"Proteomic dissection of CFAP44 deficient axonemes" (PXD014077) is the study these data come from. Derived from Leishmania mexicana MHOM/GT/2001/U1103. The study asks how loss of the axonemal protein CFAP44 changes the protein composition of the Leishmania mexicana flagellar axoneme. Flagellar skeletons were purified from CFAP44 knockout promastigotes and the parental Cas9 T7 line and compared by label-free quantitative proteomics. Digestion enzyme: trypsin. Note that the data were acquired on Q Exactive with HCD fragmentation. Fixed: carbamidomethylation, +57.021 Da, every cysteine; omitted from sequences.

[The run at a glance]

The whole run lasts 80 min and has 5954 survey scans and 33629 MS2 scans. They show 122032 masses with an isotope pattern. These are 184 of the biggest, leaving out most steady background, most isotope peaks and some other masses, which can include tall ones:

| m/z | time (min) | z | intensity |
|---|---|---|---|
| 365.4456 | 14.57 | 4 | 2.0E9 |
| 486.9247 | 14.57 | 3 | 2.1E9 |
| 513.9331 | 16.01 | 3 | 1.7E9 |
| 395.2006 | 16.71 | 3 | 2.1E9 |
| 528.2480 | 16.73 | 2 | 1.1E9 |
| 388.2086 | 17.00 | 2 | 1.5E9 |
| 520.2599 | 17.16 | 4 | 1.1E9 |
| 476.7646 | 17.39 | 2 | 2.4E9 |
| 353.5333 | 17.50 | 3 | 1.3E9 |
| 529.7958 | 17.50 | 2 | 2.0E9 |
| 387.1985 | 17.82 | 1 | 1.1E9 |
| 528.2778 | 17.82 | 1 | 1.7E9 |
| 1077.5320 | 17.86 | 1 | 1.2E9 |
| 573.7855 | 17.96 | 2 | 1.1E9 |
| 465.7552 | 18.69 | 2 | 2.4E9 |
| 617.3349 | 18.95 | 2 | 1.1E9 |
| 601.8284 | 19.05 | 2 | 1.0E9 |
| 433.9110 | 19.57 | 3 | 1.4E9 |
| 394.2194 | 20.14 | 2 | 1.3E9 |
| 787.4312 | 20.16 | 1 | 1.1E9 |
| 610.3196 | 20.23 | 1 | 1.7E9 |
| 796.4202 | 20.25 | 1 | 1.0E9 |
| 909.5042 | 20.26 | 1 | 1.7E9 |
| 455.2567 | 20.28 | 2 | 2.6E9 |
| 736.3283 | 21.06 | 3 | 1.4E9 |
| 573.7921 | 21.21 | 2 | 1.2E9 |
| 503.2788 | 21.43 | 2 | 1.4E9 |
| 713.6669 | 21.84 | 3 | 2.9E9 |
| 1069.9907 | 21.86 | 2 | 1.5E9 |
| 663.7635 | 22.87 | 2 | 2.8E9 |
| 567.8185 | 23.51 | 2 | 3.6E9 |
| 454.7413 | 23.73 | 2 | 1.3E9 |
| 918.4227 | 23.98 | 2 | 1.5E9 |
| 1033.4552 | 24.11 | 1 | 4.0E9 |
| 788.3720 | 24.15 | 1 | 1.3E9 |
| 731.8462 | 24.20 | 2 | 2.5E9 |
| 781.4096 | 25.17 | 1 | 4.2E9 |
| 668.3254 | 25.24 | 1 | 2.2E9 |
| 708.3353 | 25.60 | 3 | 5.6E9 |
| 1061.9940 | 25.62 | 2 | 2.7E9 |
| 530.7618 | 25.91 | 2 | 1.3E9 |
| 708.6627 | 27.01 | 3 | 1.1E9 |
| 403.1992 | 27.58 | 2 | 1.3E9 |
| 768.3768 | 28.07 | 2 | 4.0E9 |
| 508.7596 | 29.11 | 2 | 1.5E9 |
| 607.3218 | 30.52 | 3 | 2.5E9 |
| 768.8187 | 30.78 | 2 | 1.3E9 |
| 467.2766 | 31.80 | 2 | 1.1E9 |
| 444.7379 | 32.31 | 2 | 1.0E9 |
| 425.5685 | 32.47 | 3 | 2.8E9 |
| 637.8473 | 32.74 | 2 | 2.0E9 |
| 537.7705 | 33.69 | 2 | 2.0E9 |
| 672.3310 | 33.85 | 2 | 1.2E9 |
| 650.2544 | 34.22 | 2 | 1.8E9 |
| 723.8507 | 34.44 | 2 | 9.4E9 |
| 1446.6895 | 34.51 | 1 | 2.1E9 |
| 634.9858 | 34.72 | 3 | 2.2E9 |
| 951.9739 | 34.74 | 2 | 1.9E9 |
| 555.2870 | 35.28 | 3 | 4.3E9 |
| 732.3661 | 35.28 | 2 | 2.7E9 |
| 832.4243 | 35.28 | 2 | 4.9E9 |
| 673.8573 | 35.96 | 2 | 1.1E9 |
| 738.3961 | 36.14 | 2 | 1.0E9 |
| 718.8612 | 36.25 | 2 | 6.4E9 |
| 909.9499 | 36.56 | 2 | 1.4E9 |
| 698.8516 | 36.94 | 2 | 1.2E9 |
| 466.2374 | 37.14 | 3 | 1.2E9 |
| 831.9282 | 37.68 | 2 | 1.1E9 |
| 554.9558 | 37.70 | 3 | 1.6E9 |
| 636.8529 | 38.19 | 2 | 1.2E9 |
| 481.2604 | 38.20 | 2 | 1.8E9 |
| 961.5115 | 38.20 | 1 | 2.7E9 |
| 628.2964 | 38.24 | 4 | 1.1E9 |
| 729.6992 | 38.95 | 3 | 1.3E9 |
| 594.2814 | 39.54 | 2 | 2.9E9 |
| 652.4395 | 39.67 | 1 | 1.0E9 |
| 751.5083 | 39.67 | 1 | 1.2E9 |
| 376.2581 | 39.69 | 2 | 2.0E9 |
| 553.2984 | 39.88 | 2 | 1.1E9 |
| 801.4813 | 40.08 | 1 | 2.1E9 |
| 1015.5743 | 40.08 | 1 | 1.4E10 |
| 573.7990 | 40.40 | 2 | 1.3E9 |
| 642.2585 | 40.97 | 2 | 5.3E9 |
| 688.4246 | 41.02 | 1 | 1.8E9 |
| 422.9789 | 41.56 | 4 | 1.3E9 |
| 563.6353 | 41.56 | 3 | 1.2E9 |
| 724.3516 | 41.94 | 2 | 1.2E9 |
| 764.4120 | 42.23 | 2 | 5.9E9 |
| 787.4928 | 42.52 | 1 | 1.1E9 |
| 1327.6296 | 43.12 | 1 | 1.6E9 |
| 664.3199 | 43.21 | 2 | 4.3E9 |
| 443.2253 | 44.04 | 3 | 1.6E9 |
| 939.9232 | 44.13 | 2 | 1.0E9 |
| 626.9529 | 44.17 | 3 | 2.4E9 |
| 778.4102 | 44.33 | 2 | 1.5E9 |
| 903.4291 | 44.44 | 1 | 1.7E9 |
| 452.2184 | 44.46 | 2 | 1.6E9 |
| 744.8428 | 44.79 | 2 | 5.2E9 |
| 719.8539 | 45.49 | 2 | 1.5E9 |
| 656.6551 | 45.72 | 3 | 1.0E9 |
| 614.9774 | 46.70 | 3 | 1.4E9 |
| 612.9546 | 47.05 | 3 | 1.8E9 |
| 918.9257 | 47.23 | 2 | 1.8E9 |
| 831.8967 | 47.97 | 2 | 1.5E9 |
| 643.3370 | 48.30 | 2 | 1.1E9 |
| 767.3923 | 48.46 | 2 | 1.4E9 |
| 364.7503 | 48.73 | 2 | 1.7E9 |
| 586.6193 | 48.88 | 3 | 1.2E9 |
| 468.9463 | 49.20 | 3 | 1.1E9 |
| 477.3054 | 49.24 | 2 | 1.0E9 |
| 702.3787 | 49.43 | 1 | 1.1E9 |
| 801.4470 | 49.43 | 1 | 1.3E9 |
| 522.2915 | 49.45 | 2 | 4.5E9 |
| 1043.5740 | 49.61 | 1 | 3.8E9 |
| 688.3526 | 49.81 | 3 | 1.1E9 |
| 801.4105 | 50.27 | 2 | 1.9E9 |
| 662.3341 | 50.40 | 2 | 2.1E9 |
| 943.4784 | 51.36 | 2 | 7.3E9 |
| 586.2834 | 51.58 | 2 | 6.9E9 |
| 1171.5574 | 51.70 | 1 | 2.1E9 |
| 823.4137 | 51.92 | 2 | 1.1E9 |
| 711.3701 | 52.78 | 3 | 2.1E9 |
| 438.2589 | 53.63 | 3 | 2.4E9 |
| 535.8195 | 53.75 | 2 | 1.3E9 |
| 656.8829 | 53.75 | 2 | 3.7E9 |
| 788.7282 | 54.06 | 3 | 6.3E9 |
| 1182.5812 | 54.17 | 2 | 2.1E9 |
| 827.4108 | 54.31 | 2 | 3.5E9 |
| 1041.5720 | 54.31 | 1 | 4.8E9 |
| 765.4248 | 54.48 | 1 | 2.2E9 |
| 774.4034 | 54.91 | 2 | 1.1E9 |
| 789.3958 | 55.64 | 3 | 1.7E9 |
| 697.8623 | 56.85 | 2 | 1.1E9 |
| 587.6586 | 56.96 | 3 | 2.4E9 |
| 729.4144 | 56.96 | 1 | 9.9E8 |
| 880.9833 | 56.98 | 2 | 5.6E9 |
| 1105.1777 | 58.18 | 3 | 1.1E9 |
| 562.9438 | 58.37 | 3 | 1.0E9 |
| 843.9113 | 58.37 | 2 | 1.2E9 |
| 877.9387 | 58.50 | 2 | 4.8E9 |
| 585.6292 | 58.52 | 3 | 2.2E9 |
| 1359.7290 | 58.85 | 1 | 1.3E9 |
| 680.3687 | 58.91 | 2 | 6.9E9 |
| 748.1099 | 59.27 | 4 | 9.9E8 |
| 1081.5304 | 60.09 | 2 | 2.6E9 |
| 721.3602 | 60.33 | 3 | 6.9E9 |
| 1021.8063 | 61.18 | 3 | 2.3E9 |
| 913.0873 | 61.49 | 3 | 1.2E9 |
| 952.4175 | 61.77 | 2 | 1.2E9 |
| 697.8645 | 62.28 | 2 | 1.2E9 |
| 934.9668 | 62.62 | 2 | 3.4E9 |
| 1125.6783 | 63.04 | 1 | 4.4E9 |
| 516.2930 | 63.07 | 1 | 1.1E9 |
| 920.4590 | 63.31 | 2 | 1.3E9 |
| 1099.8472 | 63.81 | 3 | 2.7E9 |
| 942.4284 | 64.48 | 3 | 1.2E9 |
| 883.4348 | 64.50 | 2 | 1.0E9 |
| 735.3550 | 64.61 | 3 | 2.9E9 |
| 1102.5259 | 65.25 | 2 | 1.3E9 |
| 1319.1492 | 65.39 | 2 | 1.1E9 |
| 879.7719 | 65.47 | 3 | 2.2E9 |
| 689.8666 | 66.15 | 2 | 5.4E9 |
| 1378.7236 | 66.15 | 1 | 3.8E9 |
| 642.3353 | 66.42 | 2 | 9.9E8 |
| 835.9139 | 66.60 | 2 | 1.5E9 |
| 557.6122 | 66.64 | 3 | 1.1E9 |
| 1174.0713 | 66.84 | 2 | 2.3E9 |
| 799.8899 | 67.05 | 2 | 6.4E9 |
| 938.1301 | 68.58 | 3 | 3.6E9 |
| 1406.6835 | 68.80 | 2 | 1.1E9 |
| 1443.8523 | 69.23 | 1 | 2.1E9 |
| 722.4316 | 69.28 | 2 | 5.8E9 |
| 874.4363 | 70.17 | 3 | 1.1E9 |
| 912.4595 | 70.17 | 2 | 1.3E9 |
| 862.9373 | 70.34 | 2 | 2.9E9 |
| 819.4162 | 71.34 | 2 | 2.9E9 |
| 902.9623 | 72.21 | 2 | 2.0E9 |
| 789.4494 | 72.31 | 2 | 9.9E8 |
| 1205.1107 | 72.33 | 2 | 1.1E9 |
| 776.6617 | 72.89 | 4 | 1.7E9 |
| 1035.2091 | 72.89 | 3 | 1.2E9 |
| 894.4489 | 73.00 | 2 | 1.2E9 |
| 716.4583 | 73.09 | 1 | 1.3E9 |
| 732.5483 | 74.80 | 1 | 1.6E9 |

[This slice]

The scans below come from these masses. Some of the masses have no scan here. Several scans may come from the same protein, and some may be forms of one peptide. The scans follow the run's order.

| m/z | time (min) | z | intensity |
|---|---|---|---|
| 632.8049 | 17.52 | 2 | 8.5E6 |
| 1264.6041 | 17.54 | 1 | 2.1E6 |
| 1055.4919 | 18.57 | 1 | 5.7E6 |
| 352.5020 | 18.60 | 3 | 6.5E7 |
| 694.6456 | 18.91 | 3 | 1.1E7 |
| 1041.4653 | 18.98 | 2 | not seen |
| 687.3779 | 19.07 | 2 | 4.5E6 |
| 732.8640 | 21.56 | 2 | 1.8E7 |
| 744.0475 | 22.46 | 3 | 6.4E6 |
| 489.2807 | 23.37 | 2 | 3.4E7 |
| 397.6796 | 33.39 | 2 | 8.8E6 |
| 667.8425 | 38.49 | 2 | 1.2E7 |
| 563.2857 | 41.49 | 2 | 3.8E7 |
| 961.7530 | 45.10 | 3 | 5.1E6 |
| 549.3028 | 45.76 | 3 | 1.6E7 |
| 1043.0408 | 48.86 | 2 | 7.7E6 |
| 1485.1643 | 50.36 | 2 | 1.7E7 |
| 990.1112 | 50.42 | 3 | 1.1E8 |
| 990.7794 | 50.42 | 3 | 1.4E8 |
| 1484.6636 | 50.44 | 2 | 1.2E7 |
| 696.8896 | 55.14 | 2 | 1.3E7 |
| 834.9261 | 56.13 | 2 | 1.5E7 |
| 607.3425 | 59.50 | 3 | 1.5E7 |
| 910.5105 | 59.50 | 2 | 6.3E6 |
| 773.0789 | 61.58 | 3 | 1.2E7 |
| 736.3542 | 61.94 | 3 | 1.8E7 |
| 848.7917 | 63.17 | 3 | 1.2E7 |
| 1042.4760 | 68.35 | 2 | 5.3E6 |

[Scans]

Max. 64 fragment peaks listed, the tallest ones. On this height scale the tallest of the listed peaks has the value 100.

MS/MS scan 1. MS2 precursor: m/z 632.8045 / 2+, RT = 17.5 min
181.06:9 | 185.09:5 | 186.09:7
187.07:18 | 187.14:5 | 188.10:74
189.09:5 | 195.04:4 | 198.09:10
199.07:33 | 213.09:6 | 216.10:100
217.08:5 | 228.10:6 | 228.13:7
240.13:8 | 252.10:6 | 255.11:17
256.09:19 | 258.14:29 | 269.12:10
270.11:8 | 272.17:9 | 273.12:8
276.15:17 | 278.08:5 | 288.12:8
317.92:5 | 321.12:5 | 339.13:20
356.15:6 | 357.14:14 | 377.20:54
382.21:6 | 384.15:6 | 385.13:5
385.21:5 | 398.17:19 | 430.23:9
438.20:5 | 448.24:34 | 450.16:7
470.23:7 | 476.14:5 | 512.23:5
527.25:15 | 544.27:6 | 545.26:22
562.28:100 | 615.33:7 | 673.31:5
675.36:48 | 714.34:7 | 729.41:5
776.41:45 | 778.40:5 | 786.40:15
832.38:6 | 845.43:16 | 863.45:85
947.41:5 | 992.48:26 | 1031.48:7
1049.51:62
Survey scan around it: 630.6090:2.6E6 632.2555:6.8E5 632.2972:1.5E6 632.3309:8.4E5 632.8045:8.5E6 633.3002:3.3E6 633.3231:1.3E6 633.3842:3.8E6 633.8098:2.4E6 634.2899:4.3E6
Ions assigned: {"y2 +EK": 276.15, "y3 +T": 377.20, "y4 +A": 448.24, "y5 +N": 562.28, "y6 +I": 675.36, "y7 +T": 776.41, "y8 +S": 863.45, "y9 +E": 992.48, "y10 +G": 1049.51, "b2 +NT": 216.10, "b3 +G": 273.12, "y2-H2O": 258.14, "y4-H2O": 430.23, "y5-H2O": 544.27, "y5-NH3": 545.26, "y8-H2O": 845.43, "b2-H2O": 198.09, "b2-NH3": 199.07, "b3-H2O": 255.11, "b3-NH3": 256.09, "b4-H2O": 384.15, "b4-NH3": 385.13, "a2": 188.10, "internal-NA": 186.09, "internal-GE": 187.07, "internal-ST": 189.09, "internal-ES": 217.08, "internal-IN": 228.13, "internal-TGE-H2O": 270.11, "internal-TGE": 288.12}
Top hit: NTGESTINATEK
Reliability: near certain, 99%
Source protein: Uncharacterized protein (LMXM_29_2330, E9B106)

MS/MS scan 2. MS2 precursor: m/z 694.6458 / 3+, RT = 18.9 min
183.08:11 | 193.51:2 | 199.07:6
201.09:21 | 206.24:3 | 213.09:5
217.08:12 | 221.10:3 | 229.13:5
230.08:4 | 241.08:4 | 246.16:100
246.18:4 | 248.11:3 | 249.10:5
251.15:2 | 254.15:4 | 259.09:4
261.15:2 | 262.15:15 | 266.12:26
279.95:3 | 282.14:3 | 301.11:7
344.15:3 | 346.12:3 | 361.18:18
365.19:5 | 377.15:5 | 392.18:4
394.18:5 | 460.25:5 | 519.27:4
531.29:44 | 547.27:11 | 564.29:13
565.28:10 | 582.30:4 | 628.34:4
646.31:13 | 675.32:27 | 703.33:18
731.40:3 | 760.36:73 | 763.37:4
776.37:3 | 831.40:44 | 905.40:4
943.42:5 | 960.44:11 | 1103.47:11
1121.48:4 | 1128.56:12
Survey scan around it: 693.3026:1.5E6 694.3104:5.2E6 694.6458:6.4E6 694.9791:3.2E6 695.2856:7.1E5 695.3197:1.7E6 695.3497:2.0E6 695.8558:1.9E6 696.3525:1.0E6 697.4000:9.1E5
Ions assigned: {"y2 +AR": 246.16, "y3 +D": 361.18, "y4 +V": 460.25, "y5 +A": 531.29, "y6 +D": 646.31, "y7 +G": 703.33, "y8 +G": 760.36, "y9 +A": 831.40, "y10 +E": 960.44, "b2 +EA": 201.09, "b5 +VQH": 565.28, "b8 +QPD": 905.40, "b10 +SE": 1121.48, "y2-NH3": 229.13, "y3-NH3": 344.15, "b2-H2O": 183.08, "b3-H2O": 282.14, "b5-H2O": 547.27, "b6-H2O": 675.32, "b10-H2O": 1103.47, "internal-SE-H2O": 199.07, "internal-PD": 213.09, "internal-SE": 217.08, "internal-GGD": 230.08, "internal-EE-H2O": 241.08, "internal-EE": 259.09, "internal-QH": 266.12, "internal-AGGD": 301.11, "internal-VQH": 365.19, "internal-QHQ": 394.18}
Top hit: EAVQHQPDSEEAGGDAVDAR picked at isotope +1
Reliability: near certain, 99%
Source protein: TOG domain-containing protein (LMXM_29_1760, E9B0U8)

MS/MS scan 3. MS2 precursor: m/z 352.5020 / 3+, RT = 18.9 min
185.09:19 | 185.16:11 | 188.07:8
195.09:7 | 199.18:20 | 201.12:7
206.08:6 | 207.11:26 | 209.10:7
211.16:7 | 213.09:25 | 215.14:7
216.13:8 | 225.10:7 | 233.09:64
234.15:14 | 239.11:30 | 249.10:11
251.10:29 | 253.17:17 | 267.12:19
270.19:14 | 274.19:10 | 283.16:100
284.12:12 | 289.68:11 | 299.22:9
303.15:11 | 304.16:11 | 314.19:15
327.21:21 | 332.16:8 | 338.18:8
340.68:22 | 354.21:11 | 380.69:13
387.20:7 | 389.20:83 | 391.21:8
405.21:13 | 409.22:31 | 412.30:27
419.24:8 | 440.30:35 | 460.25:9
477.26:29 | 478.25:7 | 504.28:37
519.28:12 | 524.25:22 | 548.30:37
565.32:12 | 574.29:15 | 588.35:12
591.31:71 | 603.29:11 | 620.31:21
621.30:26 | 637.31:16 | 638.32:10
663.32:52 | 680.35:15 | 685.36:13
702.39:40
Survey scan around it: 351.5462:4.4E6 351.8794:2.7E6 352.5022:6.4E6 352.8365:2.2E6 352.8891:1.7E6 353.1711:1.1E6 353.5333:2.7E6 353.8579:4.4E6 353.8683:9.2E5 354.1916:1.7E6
Ions assigned: {"y4": 565.32, "y4++": 283.16, "y5 +D": 680.35, "y5++": 340.68, "y6++ +P": 389.20, "y2-NH3": 314.19, "y3-NH3": 477.26, "y4-NH3": 548.30, "y5-NH3": 663.32, "y5-NH3++": 332.16, "y6-NH3++": 380.69, "a2": 251.10, "internal-PDA": 284.12, "internal-AYR": 391.21, "internal-PDAYR": 603.29}
Top hit: YDPDAYRR
Reliability: very likely, 90%
Source protein: Microtubule-associated protein (LMXM_05_0380, E9AKE4)

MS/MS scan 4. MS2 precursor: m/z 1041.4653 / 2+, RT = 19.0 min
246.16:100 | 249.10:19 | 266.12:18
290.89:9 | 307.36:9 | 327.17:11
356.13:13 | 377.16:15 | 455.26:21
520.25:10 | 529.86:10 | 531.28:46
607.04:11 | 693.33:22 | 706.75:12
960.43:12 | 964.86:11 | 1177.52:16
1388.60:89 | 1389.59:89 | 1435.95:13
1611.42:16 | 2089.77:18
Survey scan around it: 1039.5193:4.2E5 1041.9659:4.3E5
Ions assigned: {"y2 +AR": 246.16, "y5 +AVD": 531.28, "y10": 960.43, "y14": 1388.60, "b6": 693.33, "internal-QH": 266.12, "y14 isotope": 1389.59}
Top hit: EAVQHQPDSEEAGGDAVDAR picked at isotope +1
Reliability: toss-up, 60%
Lower-ranked matches: something unlisted [toss-up, 40%]
Source protein: TOG domain-containing protein (LMXM_29_1760, E9B0U8), if the peptide is right

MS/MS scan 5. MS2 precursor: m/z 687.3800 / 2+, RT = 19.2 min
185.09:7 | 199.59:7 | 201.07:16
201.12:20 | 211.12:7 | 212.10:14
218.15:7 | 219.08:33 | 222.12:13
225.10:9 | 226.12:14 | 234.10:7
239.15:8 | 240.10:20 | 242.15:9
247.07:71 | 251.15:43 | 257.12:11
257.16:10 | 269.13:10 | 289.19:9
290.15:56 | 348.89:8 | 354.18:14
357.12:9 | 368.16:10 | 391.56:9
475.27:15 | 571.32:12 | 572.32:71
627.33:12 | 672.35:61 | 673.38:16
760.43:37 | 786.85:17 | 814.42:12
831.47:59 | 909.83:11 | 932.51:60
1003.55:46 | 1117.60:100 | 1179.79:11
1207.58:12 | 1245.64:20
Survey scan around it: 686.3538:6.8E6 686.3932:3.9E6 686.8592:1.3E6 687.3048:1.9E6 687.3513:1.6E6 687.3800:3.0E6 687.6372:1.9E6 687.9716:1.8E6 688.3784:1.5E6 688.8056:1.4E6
Ions assigned: {"y8": 760.43, "y9 +A": 831.47, "y10 +T": 932.51, "y11 +A": 1003.55, "y12 +N": 1117.60, "y13 +Q": 1245.64, "b2 +KQ": 257.16, "b2-H2O": 239.15, "b3-NH3": 354.18}
Top hit: KQNATASATIAAAR
Reliability: very likely, 90%
Source protein: Uncharacterized protein (LMXM_29_2330, E9B106)

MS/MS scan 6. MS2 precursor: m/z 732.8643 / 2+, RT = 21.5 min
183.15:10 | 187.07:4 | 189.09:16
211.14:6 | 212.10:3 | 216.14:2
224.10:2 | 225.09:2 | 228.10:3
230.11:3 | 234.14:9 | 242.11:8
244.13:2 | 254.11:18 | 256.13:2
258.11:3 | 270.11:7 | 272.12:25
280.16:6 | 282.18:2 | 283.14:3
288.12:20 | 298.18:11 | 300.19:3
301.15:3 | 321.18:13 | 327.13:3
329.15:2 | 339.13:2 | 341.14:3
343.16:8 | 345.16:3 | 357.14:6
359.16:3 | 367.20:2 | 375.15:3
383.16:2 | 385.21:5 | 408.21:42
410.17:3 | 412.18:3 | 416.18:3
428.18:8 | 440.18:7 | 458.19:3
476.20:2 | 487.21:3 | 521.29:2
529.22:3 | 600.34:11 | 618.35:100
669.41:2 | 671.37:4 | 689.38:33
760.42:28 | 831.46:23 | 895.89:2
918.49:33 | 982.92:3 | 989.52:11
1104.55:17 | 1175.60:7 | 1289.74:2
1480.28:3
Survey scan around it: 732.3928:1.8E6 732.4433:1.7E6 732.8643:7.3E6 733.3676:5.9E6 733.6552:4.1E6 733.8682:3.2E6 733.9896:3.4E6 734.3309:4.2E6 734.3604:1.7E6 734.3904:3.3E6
Ions assigned: {"y2 +SK": 234.14, "y3 +S": 321.18, "y4 +S": 408.21, "y5 +I": 521.29, "y6 +P": 618.35, "y7 +A": 689.38, "y8 +A": 760.42, "y9 +A": 831.46, "y10 +S": 918.49, "y11 +A": 989.52, "y12 +D": 1104.55, "y13 +A": 1175.60, "b2 +TS": 189.09, "b5 +TAD": 476.20, "y2-H2O": 216.14, "y6-H2O": 600.34, "y7-H2O": 671.37, "b3-H2O": 272.12, "b4-H2O": 343.16, "b5-H2O": 458.19, "b6-H2O": 529.22, "internal-PI-CO": 183.15, "internal-AD": 187.07, "internal-PI": 211.14, "internal-ASA-H2O": 212.10, "internal-ASA": 230.11, "internal-ADA": 258.11, "internal-TAD-H2O": 270.11, "internal-PIS-H2O": 280.16, "internal-API": 282.18, "internal-TAD": 288.12, "internal-PIS": 298.18, "internal-ASAA": 301.15, "internal-TADA": 359.16, "internal-STAD": 375.15, "internal-PISS": 385.21}
Top hit: TSTADASAAAPISSSK
Reliability: near certain, 99%
Source protein: Mitochondrial intermediate peptidase (LMXM_36_4450, E9ATM9)

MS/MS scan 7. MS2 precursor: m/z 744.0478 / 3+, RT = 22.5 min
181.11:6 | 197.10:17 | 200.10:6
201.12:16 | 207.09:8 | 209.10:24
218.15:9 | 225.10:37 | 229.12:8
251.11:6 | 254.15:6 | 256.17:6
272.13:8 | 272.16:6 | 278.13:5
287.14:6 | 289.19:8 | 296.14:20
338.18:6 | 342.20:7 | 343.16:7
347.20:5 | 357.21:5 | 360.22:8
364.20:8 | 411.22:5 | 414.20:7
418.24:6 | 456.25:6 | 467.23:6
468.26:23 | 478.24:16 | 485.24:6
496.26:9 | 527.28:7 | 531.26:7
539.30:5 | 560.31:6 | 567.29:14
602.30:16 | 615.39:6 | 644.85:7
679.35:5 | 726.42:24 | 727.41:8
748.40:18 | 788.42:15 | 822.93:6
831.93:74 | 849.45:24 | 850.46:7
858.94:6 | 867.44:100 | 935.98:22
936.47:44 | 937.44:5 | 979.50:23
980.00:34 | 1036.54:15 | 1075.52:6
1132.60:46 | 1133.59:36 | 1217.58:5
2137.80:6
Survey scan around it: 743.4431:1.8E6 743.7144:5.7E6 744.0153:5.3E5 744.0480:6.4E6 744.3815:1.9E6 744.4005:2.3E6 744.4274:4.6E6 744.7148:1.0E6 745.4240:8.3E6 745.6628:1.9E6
Ions assigned: {"y3 +ATR": 347.20, "y4 +A": 418.24, "y8": 748.40, "y9 +T": 849.45, "y12 +PSV": 1132.60, "y13++ +R": 644.85, "y16++ +GTE": 788.42, "y17++ +S": 831.93, "y18++ +A": 867.44, "y19++ +H": 935.98, "y20++ +S": 979.50, "b3 +SAL": 272.16, "b5 +SH": 496.26, "b6 +A": 567.29, "y17-H2O++": 822.93, "y18-NH3++": 858.94, "b3-H2O": 254.15, "b5-H2O": 478.24, "a5": 468.26, "a6": 539.30, "internal-HA-CO": 181.11, "internal-SH-CO": 197.10, "internal-LS": 201.12, "internal-SH-H2O": 207.09, "internal-HA": 209.10, "internal-SH": 225.10, "internal-SHA-H2O": 278.13, "internal-SHA": 296.14, "internal-LSH": 338.18, "y20++ isotope": 980.00}
Top hit: SALSHASGTERPSVTGSSVAATR picked at isotope +1
Reliability: near certain, 98%
Source protein: TOG domain-containing protein (LMXM_29_1760, E9B0U8)

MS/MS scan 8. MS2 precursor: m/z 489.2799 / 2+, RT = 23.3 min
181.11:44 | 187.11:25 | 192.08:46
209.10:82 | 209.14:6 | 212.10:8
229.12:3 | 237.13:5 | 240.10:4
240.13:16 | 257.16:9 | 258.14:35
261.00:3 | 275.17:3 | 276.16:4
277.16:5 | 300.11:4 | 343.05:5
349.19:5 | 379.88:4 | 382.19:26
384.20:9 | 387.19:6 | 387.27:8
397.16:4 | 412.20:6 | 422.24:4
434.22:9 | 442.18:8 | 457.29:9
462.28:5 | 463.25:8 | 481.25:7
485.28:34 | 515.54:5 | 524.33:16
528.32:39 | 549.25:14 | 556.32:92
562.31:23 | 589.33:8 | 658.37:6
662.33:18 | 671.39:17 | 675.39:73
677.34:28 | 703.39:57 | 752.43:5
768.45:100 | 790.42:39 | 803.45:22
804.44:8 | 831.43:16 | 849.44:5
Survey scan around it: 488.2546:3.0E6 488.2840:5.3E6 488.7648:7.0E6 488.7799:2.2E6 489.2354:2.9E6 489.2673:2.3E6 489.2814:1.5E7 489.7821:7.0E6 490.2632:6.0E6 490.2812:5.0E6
Ions assigned: {"y2 +QK": 275.17, "y3 +F": 422.24, "b5": 485.28, "b6 +A": 556.32, "b7 +F": 703.39, "b8 +Q": 831.43, "y2-H2O": 257.16, "y2-NH3": 258.14, "y5-NH3": 589.33, "y6-H2O": 675.39, "y8-H2O": 803.45, "y8-NH3": 804.44, "a5": 457.29, "a6": 528.32}
Top hit: RGASLAFQK
Reliability: likely, 65%
Lower-ranked matches: something unlisted [long shot, 35%]
Source protein: Mitochondrial intermediate peptidase (LMXM_36_4450, E9ATM9), if the peptide is right

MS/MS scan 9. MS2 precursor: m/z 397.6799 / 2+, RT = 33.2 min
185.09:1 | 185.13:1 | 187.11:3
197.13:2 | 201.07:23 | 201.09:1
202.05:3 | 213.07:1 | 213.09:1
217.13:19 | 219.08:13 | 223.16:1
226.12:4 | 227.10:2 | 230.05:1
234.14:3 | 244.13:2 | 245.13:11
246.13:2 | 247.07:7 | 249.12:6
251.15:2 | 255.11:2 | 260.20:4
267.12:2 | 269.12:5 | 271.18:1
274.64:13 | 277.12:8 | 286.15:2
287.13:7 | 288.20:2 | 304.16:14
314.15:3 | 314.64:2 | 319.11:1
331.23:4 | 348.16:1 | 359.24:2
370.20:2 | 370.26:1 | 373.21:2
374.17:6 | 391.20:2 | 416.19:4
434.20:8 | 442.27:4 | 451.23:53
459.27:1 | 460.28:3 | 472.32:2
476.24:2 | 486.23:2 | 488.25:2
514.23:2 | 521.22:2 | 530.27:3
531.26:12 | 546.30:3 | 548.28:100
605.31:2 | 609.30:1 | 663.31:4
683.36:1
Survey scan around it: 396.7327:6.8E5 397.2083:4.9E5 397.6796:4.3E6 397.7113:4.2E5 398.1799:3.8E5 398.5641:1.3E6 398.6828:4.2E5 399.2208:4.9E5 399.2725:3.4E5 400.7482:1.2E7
Ions assigned: none made
Top hit: none found

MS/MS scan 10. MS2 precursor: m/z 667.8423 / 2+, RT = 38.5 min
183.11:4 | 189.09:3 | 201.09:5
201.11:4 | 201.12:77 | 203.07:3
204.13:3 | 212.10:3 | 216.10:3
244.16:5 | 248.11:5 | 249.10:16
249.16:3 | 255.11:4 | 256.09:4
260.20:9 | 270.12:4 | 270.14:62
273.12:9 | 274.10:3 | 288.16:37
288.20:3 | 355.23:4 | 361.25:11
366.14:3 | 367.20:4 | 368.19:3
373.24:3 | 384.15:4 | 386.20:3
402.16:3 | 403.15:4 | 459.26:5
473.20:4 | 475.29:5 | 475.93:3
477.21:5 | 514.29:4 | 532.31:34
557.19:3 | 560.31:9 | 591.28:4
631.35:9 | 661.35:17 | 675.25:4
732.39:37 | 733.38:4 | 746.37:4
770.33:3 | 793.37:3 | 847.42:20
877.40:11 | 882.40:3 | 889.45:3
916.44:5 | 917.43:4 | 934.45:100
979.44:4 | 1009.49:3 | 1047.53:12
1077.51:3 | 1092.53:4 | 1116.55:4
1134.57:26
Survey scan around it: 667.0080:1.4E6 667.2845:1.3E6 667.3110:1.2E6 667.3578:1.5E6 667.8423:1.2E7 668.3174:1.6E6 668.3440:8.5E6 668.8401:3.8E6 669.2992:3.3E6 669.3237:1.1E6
Ions assigned: {"y2 +LK": 260.20, "y3 +T": 361.25, "y4 +N": 475.29, "y5 +G": 532.31, "y6 +E": 661.35, "y7 +A": 732.39, "y8 +D": 847.42, "y9 +S": 934.45, "y10 +I": 1047.53, "y11 +S": 1134.57, "b2 +SL": 201.12, "b3 +S": 288.16, "y5-H2O": 514.29, "y9-H2O": 916.44, "y9-NH3": 917.43, "y11-H2O": 1116.55, "b2-H2O": 183.11, "b3-H2O": 270.14, "internal-AE": 201.09, "internal-SD": 203.07, "internal-NT": 216.10, "internal-GNT-H2O": 255.11, "internal-SDA-H2O": 256.09, "internal-GNT": 273.12, "internal-SDA": 274.10, "internal-GNTL": 386.20, "internal-EGNT": 402.16, "internal-SDAE": 403.15}
Top hit: SLSISDAEGNTLK
Reliability: near certain, 99%
Source protein: Uncharacterized protein (LMXM_25_0200, E9AX96)

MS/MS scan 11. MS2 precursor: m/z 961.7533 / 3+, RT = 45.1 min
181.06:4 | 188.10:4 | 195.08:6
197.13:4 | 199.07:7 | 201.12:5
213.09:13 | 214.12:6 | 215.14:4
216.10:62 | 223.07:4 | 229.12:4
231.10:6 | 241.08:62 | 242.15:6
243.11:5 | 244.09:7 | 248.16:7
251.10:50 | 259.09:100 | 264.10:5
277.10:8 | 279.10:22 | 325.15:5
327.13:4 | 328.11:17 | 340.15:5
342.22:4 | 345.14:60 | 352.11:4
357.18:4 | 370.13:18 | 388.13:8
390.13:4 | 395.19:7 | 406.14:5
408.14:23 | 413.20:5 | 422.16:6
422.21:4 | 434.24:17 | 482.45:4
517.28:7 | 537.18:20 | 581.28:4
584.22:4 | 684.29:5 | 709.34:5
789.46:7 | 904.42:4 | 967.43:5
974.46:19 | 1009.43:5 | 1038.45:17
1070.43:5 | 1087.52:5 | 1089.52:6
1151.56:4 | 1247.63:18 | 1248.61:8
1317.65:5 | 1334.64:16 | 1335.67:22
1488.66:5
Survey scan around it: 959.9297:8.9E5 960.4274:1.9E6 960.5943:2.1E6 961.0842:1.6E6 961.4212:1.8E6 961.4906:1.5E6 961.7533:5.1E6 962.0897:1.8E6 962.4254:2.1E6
Ions assigned: none made
Top hit: unidentified

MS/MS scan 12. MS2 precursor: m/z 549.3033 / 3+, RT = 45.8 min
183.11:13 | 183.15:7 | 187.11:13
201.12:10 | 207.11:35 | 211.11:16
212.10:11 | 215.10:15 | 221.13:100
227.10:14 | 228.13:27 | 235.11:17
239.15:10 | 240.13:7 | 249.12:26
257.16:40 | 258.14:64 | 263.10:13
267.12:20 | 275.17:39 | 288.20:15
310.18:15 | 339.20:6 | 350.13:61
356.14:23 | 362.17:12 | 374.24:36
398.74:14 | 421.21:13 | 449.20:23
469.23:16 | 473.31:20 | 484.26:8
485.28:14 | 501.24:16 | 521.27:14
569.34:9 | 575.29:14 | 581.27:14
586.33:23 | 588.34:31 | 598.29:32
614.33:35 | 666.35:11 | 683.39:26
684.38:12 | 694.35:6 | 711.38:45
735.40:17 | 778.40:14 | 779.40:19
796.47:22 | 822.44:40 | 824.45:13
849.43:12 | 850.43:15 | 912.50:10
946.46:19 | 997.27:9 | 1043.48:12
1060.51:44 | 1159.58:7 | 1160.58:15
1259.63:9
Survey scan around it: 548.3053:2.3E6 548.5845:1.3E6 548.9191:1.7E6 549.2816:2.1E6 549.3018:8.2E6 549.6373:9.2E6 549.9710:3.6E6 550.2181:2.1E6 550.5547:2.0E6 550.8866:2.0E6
Ions assigned: {"y2 +QK": 275.17, "y3 +V": 374.24, "y4 +V": 473.31, "y5 +D": 588.34, "y6 +F": 735.40, "y7 +S": 822.44, "b2 +IN": 228.13, "b4 +TR": 485.28, "b5 +E": 614.33, "b6 +P": 711.38, "b7 +I": 824.45, "y2-H2O": 257.16, "y2-NH3": 258.14, "b2-NH3": 211.11, "b6-NH3": 694.35, "b9-NH3++": 521.27, "a5": 586.33, "a7": 796.47, "internal-SFD": 350.13, "internal-FDV": 362.17, "internal-SFDV": 449.20, "internal-NTRE": 501.24}
Top hit: INTREPISFDVVQK
Reliability: near certain, 99%
Source protein: Mitochondrial intermediate peptidase (LMXM_36_4450, E9ATM9)

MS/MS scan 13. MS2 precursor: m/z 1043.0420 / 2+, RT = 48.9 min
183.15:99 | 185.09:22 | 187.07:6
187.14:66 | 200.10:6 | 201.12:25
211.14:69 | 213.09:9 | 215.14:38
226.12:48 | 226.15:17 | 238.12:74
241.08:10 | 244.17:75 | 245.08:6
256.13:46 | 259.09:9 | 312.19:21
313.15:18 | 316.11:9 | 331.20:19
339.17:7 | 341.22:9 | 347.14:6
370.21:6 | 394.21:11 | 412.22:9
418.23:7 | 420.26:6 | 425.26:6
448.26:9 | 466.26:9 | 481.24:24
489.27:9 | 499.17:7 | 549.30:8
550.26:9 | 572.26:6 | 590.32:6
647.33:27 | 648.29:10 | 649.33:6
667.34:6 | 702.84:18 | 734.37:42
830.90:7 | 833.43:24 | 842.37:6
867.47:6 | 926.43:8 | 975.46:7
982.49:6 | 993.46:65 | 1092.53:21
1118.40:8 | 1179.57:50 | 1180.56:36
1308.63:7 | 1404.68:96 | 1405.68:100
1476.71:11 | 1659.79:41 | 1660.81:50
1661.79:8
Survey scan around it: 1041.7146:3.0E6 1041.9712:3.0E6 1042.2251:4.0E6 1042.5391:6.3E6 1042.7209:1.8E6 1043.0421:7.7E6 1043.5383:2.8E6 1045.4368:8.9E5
Ions assigned: {"y2 +PK": 244.17, "y3 +S": 331.20, "y4 +S": 418.23, "y5 +A": 489.27, "y7 +GT": 647.33, "y8 +S": 734.37, "y9 +V": 833.43, "y10 +C": 993.46, "y11 +V": 1092.53, "y12 +S": 1179.57, "y14 +PQ": 1404.68, "y14++": 702.84, "y17 +PSA": 1659.79, "b2 +TI": 215.14, "b3 +P": 312.19, "y2-H2O": 226.15, "y10-H2O": 975.46, "a2": 187.14, "internal-IP-CO": 183.15, "internal-PS": 185.09, "internal-IP": 211.14, "internal-PQ": 226.12, "internal-PSA-H2O": 238.12, "internal-PSA": 256.13, "internal-PQS": 313.15, "internal-SVC": 347.14, "internal-PQSV": 412.22, "internal-PLPSA": 466.26, "internal-PSAPQ": 481.24, "y14 isotope": 1405.68, "y17 isotope": 1660.81}
Top hit: TIPLPSAPQSVCVSGTASSPK picked at isotope +1
Reliability: near certain, 99%
Source protein: Uncharacterized protein (LMXM_25_0200, E9AX96)

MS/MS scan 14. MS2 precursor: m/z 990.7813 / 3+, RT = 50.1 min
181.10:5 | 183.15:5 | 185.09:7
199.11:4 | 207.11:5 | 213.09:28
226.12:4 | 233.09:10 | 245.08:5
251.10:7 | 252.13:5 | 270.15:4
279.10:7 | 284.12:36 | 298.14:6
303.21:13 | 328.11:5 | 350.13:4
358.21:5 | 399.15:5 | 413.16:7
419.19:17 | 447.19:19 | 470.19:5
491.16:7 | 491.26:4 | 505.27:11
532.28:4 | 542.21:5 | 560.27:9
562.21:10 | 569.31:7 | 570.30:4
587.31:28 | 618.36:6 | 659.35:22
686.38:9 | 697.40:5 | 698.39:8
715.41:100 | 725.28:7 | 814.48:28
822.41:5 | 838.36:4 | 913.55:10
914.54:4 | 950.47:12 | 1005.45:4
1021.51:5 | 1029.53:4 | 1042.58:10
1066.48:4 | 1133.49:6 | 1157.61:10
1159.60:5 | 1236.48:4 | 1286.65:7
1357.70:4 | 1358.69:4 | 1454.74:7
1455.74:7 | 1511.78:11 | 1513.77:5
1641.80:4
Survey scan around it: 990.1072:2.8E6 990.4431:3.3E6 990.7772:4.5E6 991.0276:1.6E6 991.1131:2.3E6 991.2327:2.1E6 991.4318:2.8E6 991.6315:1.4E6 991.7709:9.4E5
Ions assigned: none made
Top hit: unidentified

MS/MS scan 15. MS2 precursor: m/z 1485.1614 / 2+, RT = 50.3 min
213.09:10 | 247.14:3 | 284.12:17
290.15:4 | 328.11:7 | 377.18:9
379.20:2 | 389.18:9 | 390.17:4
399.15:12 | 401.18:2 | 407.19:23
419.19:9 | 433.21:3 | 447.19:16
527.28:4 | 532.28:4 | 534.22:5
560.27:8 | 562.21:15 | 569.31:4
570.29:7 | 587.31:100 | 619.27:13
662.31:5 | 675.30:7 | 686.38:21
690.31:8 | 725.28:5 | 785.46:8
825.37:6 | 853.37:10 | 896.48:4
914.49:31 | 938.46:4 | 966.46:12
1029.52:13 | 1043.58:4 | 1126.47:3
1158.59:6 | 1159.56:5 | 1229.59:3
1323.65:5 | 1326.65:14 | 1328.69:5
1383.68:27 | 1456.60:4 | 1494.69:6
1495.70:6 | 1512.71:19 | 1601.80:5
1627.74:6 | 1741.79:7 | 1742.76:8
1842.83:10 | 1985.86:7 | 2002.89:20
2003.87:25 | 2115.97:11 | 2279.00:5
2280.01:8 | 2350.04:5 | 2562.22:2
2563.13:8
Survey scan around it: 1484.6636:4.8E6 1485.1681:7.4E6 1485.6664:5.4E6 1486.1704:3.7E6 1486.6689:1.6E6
Ions assigned: {"y2 +DR": 290.15, "y3 +S": 377.18, "y5 +PL": 587.31, "y6 +V": 686.38, "y7 +V": 785.46, "y8 +E": 914.49, "y9 +D": 1029.52, "y11 +AE": 1229.59, "y12 +P": 1326.65, "y13 +G": 1383.68, "y14 +E": 1512.71, "y15 +D": 1627.74, "y16 +N": 1741.79, "y17 +T": 1842.83, "y18 +C": 2002.89, "y19 +I": 2115.97, "y20 +Y": 2279.00, "y21 +A": 2350.04, "b3 +KYD": 407.19, "b5 +PD": 619.27, "b6 +A": 690.31, "b7 +Y": 853.37, "b8 +I": 966.46, "b9 +C": 1126.47, "b12 +TND": 1456.60, "y5-H2O": 569.31, "y5-NH3": 570.29, "y8-H2O": 896.48, "y14-H2O": 1494.69, "y14-NH3": 1495.70, "y18-NH3": 1985.86, "b3-H2O": 389.18, "b3-NH3": 390.17, "a3": 379.20, "a6": 662.31, "a7": 825.37, "a8": 938.46, "internal-DP": 213.09, "internal-PDA": 284.12, "internal-DPD": 328.11, "internal-DPDA": 399.15, "internal-PDAY": 447.19, "internal-PDAYI": 560.27, "y20 isotope": 2280.01}
Top hit: KYDPDAYICTNDEGPAEDEVVPLSDR picked at isotope +1
Reliability: near certain, 99%
Source protein: Microtubule-associated protein (LMXM_05_0380, E9AKE4)

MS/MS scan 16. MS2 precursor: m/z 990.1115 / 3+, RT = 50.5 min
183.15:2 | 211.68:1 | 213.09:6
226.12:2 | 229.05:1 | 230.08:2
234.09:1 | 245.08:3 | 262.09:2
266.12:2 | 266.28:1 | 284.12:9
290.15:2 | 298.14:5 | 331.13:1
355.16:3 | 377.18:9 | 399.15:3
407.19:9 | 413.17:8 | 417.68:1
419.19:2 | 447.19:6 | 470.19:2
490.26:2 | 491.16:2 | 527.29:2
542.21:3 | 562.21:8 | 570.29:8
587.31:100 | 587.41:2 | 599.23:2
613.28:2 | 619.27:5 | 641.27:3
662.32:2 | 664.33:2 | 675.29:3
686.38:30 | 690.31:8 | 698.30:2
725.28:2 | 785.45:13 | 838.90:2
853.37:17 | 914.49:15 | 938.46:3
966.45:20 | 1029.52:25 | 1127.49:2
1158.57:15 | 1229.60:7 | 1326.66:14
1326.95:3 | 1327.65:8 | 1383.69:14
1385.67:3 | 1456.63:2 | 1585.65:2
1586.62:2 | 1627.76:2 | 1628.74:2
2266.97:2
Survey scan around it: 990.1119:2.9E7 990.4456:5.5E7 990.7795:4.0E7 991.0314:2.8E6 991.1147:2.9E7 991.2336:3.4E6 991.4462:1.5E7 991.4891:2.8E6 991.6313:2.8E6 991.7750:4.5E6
Ions assigned: {"y2 +DR": 290.15, "y3 +S": 377.18, "y4 +L": 490.26, "y5 +P": 587.31, "y6 +V": 686.38, "y7 +V": 785.45, "y8 +E": 914.49, "y9 +D": 1029.52, "y10 +E": 1158.57, "y11 +A": 1229.60, "y12 +P": 1326.66, "y13 +G": 1383.69, "y15 +DE": 1627.76, "b3 +KYD": 407.19, "b5 +PD": 619.27, "b6 +A": 690.31, "b7 +Y": 853.37, "b8 +I": 966.45, "b13": 1585.65, "y5-NH3": 570.29, "a8": 938.46, "internal-DP": 213.09, "internal-GPA": 226.12, "internal-ND": 230.08, "internal-CT-CO": 234.09, "internal-DE": 245.08, "internal-CT": 262.09, "internal-PDA": 284.12, "internal-PAE": 298.14, "internal-TND": 331.13, "internal-EGPA": 355.16, "internal-DPDA": 399.15, "internal-PAED": 413.17, "internal-PDAY": 447.19, "internal-CTND": 491.16, "internal-PAEDE": 542.21, "internal-PAEDEV": 641.27}
Top hit: KYDPDAYICTNDEGPAEDEVVPLSDR
Reliability: near certain, 99%
Source protein: Microtubule-associated protein (LMXM_05_0380, E9AKE4)

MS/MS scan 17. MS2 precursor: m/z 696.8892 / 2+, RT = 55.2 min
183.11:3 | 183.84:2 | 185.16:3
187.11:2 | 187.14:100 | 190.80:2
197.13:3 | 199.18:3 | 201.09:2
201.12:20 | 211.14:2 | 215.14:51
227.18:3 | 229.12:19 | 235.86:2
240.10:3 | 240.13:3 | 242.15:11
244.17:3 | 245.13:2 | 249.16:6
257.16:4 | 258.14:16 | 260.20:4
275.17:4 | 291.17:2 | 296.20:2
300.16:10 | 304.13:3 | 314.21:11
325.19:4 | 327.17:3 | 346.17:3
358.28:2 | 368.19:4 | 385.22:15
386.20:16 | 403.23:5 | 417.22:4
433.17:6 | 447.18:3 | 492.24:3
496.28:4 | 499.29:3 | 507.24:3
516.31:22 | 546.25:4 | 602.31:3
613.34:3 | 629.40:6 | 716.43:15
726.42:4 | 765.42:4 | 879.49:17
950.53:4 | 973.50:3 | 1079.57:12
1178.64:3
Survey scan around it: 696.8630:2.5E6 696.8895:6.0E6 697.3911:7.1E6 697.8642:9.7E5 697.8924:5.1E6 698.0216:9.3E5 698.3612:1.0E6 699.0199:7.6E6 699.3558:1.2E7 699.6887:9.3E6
Ions assigned: {"y2 +QK": 275.17, "y3 +Q": 403.23, "y4 +L": 516.31, "y5 +I": 629.40, "y6 +S": 716.43, "y7 +Y": 879.49, "y8 +A": 950.53, "y9 +E": 1079.57, "y10 +V": 1178.64, "b2 +TL": 215.14, "b3 +V": 314.21, "y2-H2O": 257.16, "y2-NH3": 258.14, "y3-H2O": 385.22, "y3-NH3": 386.20, "y4-NH3": 499.29, "b2-H2O": 197.13, "b3-H2O": 296.20, "a2": 187.14, "internal-SI-H2O": 183.11, "internal-IL-CO": 199.18, "internal-EA": 201.09, "internal-SI": 201.12, "internal-IL": 227.18, "internal-VE": 229.12, "internal-LQ": 242.15, "internal-VEA": 300.16}
Top hit: TLVEAYSILQQK
Reliability: near certain, 99%
Source protein: Uncharacterized protein (LMXM_25_0200, E9AX96)

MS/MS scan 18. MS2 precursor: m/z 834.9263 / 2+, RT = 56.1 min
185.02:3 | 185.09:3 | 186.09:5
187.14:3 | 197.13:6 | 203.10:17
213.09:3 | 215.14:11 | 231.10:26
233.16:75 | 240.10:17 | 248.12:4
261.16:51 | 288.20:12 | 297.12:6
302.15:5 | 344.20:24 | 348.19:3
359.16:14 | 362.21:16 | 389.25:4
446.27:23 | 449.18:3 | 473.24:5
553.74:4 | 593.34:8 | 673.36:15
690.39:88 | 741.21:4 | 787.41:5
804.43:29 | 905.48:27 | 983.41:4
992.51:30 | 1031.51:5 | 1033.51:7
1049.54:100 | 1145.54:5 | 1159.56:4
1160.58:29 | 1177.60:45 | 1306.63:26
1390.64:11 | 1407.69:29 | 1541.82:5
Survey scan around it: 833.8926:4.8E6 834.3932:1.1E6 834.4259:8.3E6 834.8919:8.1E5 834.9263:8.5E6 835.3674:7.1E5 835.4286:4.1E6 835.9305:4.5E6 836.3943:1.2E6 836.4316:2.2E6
Ions assigned: {"y2 +LR": 288.20, "y3 +T": 389.25, "y4 +G": 446.27, "y5 +F": 593.34, "y6 +P": 690.39, "y7 +N": 804.43, "y8 +T": 905.48, "y9 +S": 992.51, "y10 +G": 1049.54, "y11 +Q": 1177.60, "y12 +E": 1306.63, "y13 +T": 1407.69, "b2 +FL": 261.16, "b3 +T": 362.21, "y6-NH3": 673.36, "y7-NH3": 787.41, "y10-H2O": 1031.51, "y11-NH3": 1160.58, "b3-H2O": 344.20, "b4-H2O": 473.24, "a2": 233.16, "internal-QG": 186.09, "internal-LT-CO": 187.14, "internal-LT-H2O": 197.13, "internal-TE-CO": 203.10, "internal-TE-H2O": 213.09, "internal-LT": 215.14, "internal-TE": 231.10, "internal-PFG": 302.15, "internal-TEQ": 359.16}
Top hit: FLTEQGSTNPFGTLR picked at isotope +1
Reliability: near certain, 99%
Source protein: Mitochondrial intermediate peptidase (LMXM_36_4450, E9ATM9)

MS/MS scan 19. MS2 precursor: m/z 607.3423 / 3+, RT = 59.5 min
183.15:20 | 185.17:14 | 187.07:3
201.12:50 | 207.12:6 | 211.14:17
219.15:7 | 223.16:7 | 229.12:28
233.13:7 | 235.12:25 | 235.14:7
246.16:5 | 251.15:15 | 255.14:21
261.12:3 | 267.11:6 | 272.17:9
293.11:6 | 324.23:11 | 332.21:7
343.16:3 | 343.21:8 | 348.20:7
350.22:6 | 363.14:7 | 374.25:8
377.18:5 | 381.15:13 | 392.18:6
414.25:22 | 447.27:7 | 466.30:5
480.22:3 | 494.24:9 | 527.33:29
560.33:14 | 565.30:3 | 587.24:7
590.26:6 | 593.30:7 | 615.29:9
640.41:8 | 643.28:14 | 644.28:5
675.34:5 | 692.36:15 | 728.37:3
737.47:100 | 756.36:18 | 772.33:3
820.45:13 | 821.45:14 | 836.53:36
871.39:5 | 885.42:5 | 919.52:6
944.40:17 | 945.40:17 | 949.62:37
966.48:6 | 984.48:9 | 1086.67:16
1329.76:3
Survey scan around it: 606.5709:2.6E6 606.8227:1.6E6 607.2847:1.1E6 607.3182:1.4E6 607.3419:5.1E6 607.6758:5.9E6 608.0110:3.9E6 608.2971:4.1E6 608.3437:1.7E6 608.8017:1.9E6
Ions assigned: {"y2 +PR": 272.17, "y3 +A": 343.21, "y4 +A": 414.25, "y5 +L": 527.33, "y6 +L": 640.41, "y7 +P": 737.47, "y8 +V": 836.53, "y9 +L": 949.62, "y10 +H": 1086.67, "y12 +NE": 1329.76, "b2 +VE": 229.12, "b3 +Y": 392.18, "b7": 871.39, "b8 +L": 984.48, "y2-NH3": 255.14, "a2": 201.12, "internal-PL-CO": 183.15, "internal-PL": 211.14, "internal-HL-CO": 223.16, "internal-HL": 251.15, "internal-EH": 267.11, "internal-EY": 293.11, "internal-PLL": 324.23, "internal-VNE": 343.16, "internal-HLV": 350.22, "internal-NEH-H2O": 363.14, "internal-YVN": 377.18, "internal-NEH": 381.15, "internal-HLVP": 447.27, "internal-PLLAA": 466.30, "internal-VNEH": 480.22, "internal-NEHL": 494.24}
Top hit: VEYVNEHLVPLLAAPR
Reliability: near certain, 99%
Source protein: TOG domain-containing protein (LMXM_29_1760, E9B0U8)

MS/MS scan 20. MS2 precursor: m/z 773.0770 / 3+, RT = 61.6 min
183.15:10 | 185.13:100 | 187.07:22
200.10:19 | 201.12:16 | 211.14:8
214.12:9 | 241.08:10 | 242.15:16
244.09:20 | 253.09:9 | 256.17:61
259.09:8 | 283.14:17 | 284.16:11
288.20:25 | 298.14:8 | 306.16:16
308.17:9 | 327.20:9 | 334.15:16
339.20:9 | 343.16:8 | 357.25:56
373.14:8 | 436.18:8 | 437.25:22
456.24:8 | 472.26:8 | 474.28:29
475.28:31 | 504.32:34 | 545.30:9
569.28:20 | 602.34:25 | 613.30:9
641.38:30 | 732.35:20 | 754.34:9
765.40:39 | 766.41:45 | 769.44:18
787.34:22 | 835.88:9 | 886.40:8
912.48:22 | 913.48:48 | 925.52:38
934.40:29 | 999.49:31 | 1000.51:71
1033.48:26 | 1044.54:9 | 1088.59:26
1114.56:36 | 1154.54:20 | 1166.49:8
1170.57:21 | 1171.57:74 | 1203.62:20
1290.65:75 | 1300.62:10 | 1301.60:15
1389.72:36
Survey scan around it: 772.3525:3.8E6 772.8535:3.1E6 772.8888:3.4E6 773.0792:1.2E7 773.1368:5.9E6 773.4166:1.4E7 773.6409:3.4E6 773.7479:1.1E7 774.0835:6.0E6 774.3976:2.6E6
Ions assigned: {"y3 +PLK": 357.25, "y4 +F": 504.32, "y5 +H": 641.38, "y6 +Q": 769.44, "y8 +GV": 925.52, "y9 +Y": 1088.59, "y10 +D": 1203.62, "y11 +S": 1290.65, "y12 +V": 1389.72, "b2 +LA": 185.13, "b3 +A": 256.17, "b4 +A": 327.20, "b5-H2O": 437.25, "internal-AAA": 214.12}
Top hit: LAAAQTATSLVSDYGVQHFPLK
Reliability: near certain, 99%
Source protein: TOG domain-containing protein (LMXM_29_1760, E9B0U8)
Probable second peptide in the scan: GGEEGNSFYQWLR (2+, m/z 771.85): b3 244.09, y2 288.20, b4 373.14, y3 474.28, y4 602.34, y5 765.40, y6 912.48, y9 1170.57

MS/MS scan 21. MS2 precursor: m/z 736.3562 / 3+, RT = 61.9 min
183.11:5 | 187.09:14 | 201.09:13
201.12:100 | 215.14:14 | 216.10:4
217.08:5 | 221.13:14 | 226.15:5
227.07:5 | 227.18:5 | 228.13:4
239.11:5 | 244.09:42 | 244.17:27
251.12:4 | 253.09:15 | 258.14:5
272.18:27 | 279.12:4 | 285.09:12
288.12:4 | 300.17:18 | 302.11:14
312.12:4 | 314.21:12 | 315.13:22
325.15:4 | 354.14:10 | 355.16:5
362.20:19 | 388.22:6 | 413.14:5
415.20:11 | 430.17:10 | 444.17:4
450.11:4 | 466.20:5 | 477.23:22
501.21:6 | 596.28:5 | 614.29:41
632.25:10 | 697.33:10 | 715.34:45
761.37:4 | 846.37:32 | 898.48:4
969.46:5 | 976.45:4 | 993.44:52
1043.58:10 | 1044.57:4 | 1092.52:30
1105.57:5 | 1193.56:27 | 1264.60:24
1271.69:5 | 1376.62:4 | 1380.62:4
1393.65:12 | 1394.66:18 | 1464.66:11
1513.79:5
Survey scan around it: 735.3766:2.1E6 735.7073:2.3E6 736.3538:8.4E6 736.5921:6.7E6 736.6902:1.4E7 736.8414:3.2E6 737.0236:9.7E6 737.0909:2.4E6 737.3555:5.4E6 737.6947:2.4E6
Ions assigned: {"y3 +SQK": 362.20, "y4 +D": 477.23, "y4++": 239.11, "y5 +H": 614.29, "y6 +T": 715.34, "y7 +M": 846.37, "y8 +F": 993.44, "y9 +V": 1092.52, "y10 +T": 1193.56, "y11 +A": 1264.60, "y12 +E": 1393.65, "y12++": 697.33, "y13 +A": 1464.66, "b2 +TV": 201.12, "b3 +L": 314.21, "y2-NH3": 258.14, "y5-H2O": 596.28, "y12-NH3": 1376.62, "b2-H2O": 183.11, "internal-AE": 201.09, "internal-SQ": 216.10, "internal-DQ": 244.09, "internal-FM-CO": 251.12, "internal-HD": 253.09, "internal-LW-CO": 272.18, "internal-FM": 279.12, "internal-LW": 300.17, "internal-WD": 302.11, "internal-DQA": 315.13, "internal-THD": 354.14, "internal-LWD": 415.20, "internal-WDQ": 430.17, "internal-DQAE": 444.17, "internal-WDQA": 501.21, "y12 isotope": 1394.66}
Top hit: TVLWDQAEATVFMTHDSQK
Reliability: near certain, 99%
Source protein: Uncharacterized protein (LMXM_25_0200, E9AX96)

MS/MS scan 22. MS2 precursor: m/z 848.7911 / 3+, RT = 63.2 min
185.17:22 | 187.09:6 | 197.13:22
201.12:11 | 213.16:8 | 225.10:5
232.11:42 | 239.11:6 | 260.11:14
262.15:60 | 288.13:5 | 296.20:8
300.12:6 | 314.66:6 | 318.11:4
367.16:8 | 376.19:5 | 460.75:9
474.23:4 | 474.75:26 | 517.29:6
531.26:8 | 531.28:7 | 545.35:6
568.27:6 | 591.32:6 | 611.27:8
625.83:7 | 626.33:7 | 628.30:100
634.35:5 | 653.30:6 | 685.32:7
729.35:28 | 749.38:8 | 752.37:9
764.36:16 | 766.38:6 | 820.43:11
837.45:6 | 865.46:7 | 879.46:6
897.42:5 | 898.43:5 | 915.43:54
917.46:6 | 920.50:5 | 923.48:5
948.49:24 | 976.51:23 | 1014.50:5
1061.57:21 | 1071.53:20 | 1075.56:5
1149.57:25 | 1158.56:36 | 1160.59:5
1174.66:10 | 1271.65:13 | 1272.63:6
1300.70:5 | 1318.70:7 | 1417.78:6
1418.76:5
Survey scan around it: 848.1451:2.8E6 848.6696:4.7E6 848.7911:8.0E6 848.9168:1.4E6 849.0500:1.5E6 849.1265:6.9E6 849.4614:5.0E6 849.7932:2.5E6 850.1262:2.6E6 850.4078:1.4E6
Ions assigned: {"y2 +SR": 262.15, "y4 +PD": 474.23, "y5 +G": 531.26, "y6 +P": 628.30, "y6++": 314.66, "y7 +T": 729.35, "y8 +W": 915.43, "y9 +V": 1014.50, "y10 +G": 1071.53, "y11 +S": 1158.56, "y12 +L": 1271.65, "b2 +LV": 213.16, "y8-H2O": 897.42, "a2": 185.17, "internal-VP": 197.13, "internal-LS": 201.12, "internal-TH": 239.11, "internal-WT": 288.13, "internal-VPV": 296.20, "internal-PDS": 300.12, "internal-PGPD": 367.16, "internal-PVVGTH": 591.32, "y8-H2O isotope": 898.43}
Top hit: LVPVVGTHTQQLLSGVWTPGPDSR
Reliability: very likely, 90%
Source protein: Uncharacterized protein (LMXM_25_0200, E9AX96)

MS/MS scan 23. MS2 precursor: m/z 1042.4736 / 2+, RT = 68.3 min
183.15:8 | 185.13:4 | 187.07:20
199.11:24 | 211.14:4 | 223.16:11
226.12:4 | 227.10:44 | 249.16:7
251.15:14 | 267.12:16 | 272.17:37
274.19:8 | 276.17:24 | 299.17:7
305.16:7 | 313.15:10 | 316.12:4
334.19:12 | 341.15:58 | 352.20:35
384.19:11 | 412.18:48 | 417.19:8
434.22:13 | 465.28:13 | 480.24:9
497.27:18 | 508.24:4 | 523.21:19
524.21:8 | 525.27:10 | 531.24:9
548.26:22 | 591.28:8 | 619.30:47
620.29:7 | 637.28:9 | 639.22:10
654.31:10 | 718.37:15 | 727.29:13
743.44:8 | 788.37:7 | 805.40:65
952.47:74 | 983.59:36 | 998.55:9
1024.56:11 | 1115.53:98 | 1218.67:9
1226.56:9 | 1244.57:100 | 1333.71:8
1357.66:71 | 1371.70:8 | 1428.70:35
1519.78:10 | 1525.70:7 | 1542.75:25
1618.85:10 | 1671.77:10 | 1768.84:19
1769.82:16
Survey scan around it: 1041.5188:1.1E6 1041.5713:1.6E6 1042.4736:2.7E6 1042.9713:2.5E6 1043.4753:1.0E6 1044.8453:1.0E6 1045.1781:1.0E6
Ions assigned: {"y2 +VR": 274.19, "y3 +C": 434.22, "y4 +N": 548.26, "y5 +A": 619.30, "y6 +V": 718.37, "y7 +S": 805.40, "y8 +F": 952.47, "y9 +Y": 1115.53, "y10 +E": 1244.57, "y11 +L": 1357.66, "y12 +A": 1428.70, "y13 +N": 1542.75, "y14 +E": 1671.77, "y15 +P": 1768.84, "b2 +DA": 187.07, "b3 +E": 316.12, "b7": 727.29, "y3-NH3": 417.19, "y4-NH3": 531.24, "y7-NH3": 788.37, "y10-H2O": 1226.56, "y13-NH3": 1525.70, "b6-NH3": 639.22, "internal-AL": 185.13, "internal-EP-CO": 199.11, "internal-EP": 227.10, "internal-NAL": 299.17, "internal-PEN": 341.15, "internal-PENA": 412.18, "internal-PENAL": 525.27, "internal-PENALE": 654.31}
Top hit: DAEPENALEYFSVANCVR
Reliability: near certain, 99%
Source protein: Mitochondrial intermediate peptidase (LMXM_36_4450, E9ATM9)
Probable second peptide in the scan: LTHIVFSDADPILLVGDTR (2+, m/z 1041.57): y2 276.17, b3 352.20, b4 465.28, y9 983.59, y13 1371.70

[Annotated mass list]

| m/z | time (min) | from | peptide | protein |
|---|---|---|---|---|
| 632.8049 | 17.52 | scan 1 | NTGESTINATEK | Uncharacterized protein (E9B106) |
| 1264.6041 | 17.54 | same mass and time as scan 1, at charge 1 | NTGESTINATEK | Uncharacterized protein (E9B106) |
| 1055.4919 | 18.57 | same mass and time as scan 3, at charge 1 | YDPDAYRR | Microtubule-associated protein (E9AKE4) |
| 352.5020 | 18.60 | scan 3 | YDPDAYRR | Microtubule-associated protein (E9AKE4) |
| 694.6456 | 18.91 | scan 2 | EAVQHQPDSEEAGGDAVDAR picked at isotope +1 | TOG domain-containing protein (E9B0U8) |
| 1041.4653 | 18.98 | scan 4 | EAVQHQPDSEEAGGDAVDAR picked at isotope +1 (uncertain) | TOG domain-containing protein (E9B0U8), if the peptide is right |
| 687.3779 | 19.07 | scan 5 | KQNATASATIAAAR | Uncharacterized protein (E9B106) |
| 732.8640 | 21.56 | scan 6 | TSTADASAAAPISSSK | Mitochondrial intermediate peptidase (E9ATM9) |
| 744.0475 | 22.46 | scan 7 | SALSHASGTERPSVTGSSVAATR picked at isotope +1 | TOG domain-containing protein (E9B0U8) |
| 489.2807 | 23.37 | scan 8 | RGASLAFQK (uncertain) | Mitochondrial intermediate peptidase (E9ATM9), if the peptide is right |
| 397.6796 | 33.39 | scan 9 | unassigned | - |
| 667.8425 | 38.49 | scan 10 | SLSISDAEGNTLK | Uncharacterized protein (E9AX96) |
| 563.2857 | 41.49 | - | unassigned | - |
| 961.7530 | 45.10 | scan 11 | unassigned | - |
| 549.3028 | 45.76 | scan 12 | INTREPISFDVVQK | Mitochondrial intermediate peptidase (E9ATM9) |
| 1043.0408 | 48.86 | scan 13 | TIPLPSAPQSVCVSGTASSPK picked at isotope +1 | Uncharacterized protein (E9AX96) |
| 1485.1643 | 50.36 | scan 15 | KYDPDAYICTNDEGPAEDEVVPLSDR picked at isotope +1 | Microtubule-associated protein (E9AKE4) |
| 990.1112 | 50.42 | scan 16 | KYDPDAYICTNDEGPAEDEVVPLSDR | Microtubule-associated protein (E9AKE4) |
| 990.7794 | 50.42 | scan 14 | unassigned | - |
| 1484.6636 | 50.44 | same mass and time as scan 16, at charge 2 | KYDPDAYICTNDEGPAEDEVVPLSDR | Microtubule-associated protein (E9AKE4) |
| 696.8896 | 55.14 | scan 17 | TLVEAYSILQQK | Uncharacterized protein (E9AX96) |
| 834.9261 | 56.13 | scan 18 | FLTEQGSTNPFGTLR picked at isotope +1 | Mitochondrial intermediate peptidase (E9ATM9) |
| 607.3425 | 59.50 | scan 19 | VEYVNEHLVPLLAAPR | TOG domain-containing protein (E9B0U8) |
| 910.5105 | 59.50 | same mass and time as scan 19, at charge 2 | VEYVNEHLVPLLAAPR | TOG domain-containing protein (E9B0U8) |
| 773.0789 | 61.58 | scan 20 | LAAAQTATSLVSDYGVQHFPLK | TOG domain-containing protein (E9B0U8) |
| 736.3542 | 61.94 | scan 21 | TVLWDQAEATVFMTHDSQK | Uncharacterized protein (E9AX96) |
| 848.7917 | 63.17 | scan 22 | LVPVVGTHTQQLLSGVWTPGPDSR | Uncharacterized protein (E9AX96) |
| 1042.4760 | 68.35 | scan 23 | DAEPENALEYFSVANCVR | Mitochondrial intermediate peptidase (E9ATM9) |

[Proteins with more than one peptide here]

- Scans 1 and 5: 2 peptides of Uncharacterized protein (LMXM_29_2330, E9B106). These scans cover residues 243-256 and 279-290 of its 349 residues.
- Scans 2, 7, 19 and 20: 4 peptides of TOG domain-containing protein (LMXM_29_1760, E9B0U8). These scans cover residues 125-146, 285-300, 592-614 and 797-816 of its 1923 residues. Scan 4 may belong here too.
- Scans 3, 15 and 16: 2 peptides of Microtubule-associated protein (LMXM_05_0380, E9AKE4). These scans cover residues 371-378 and 750-775 of its 784 residues.
- Scans 6, 12, 18 and 23: 4 peptides of Mitochondrial intermediate peptidase (LMXM_36_4450, E9ATM9). These scans cover residues 29-44, 207-221, 305-322 and 501-514 of its 676 residues. Scan 8 may belong here too.
- Scans 10, 13, 17, 21 and 22: 5 peptides of Uncharacterized protein (LMXM_25_0200, E9AX96). These scans cover residues 130-153, 162-195, 572-590 and 1161-1172 of its 1376 residues.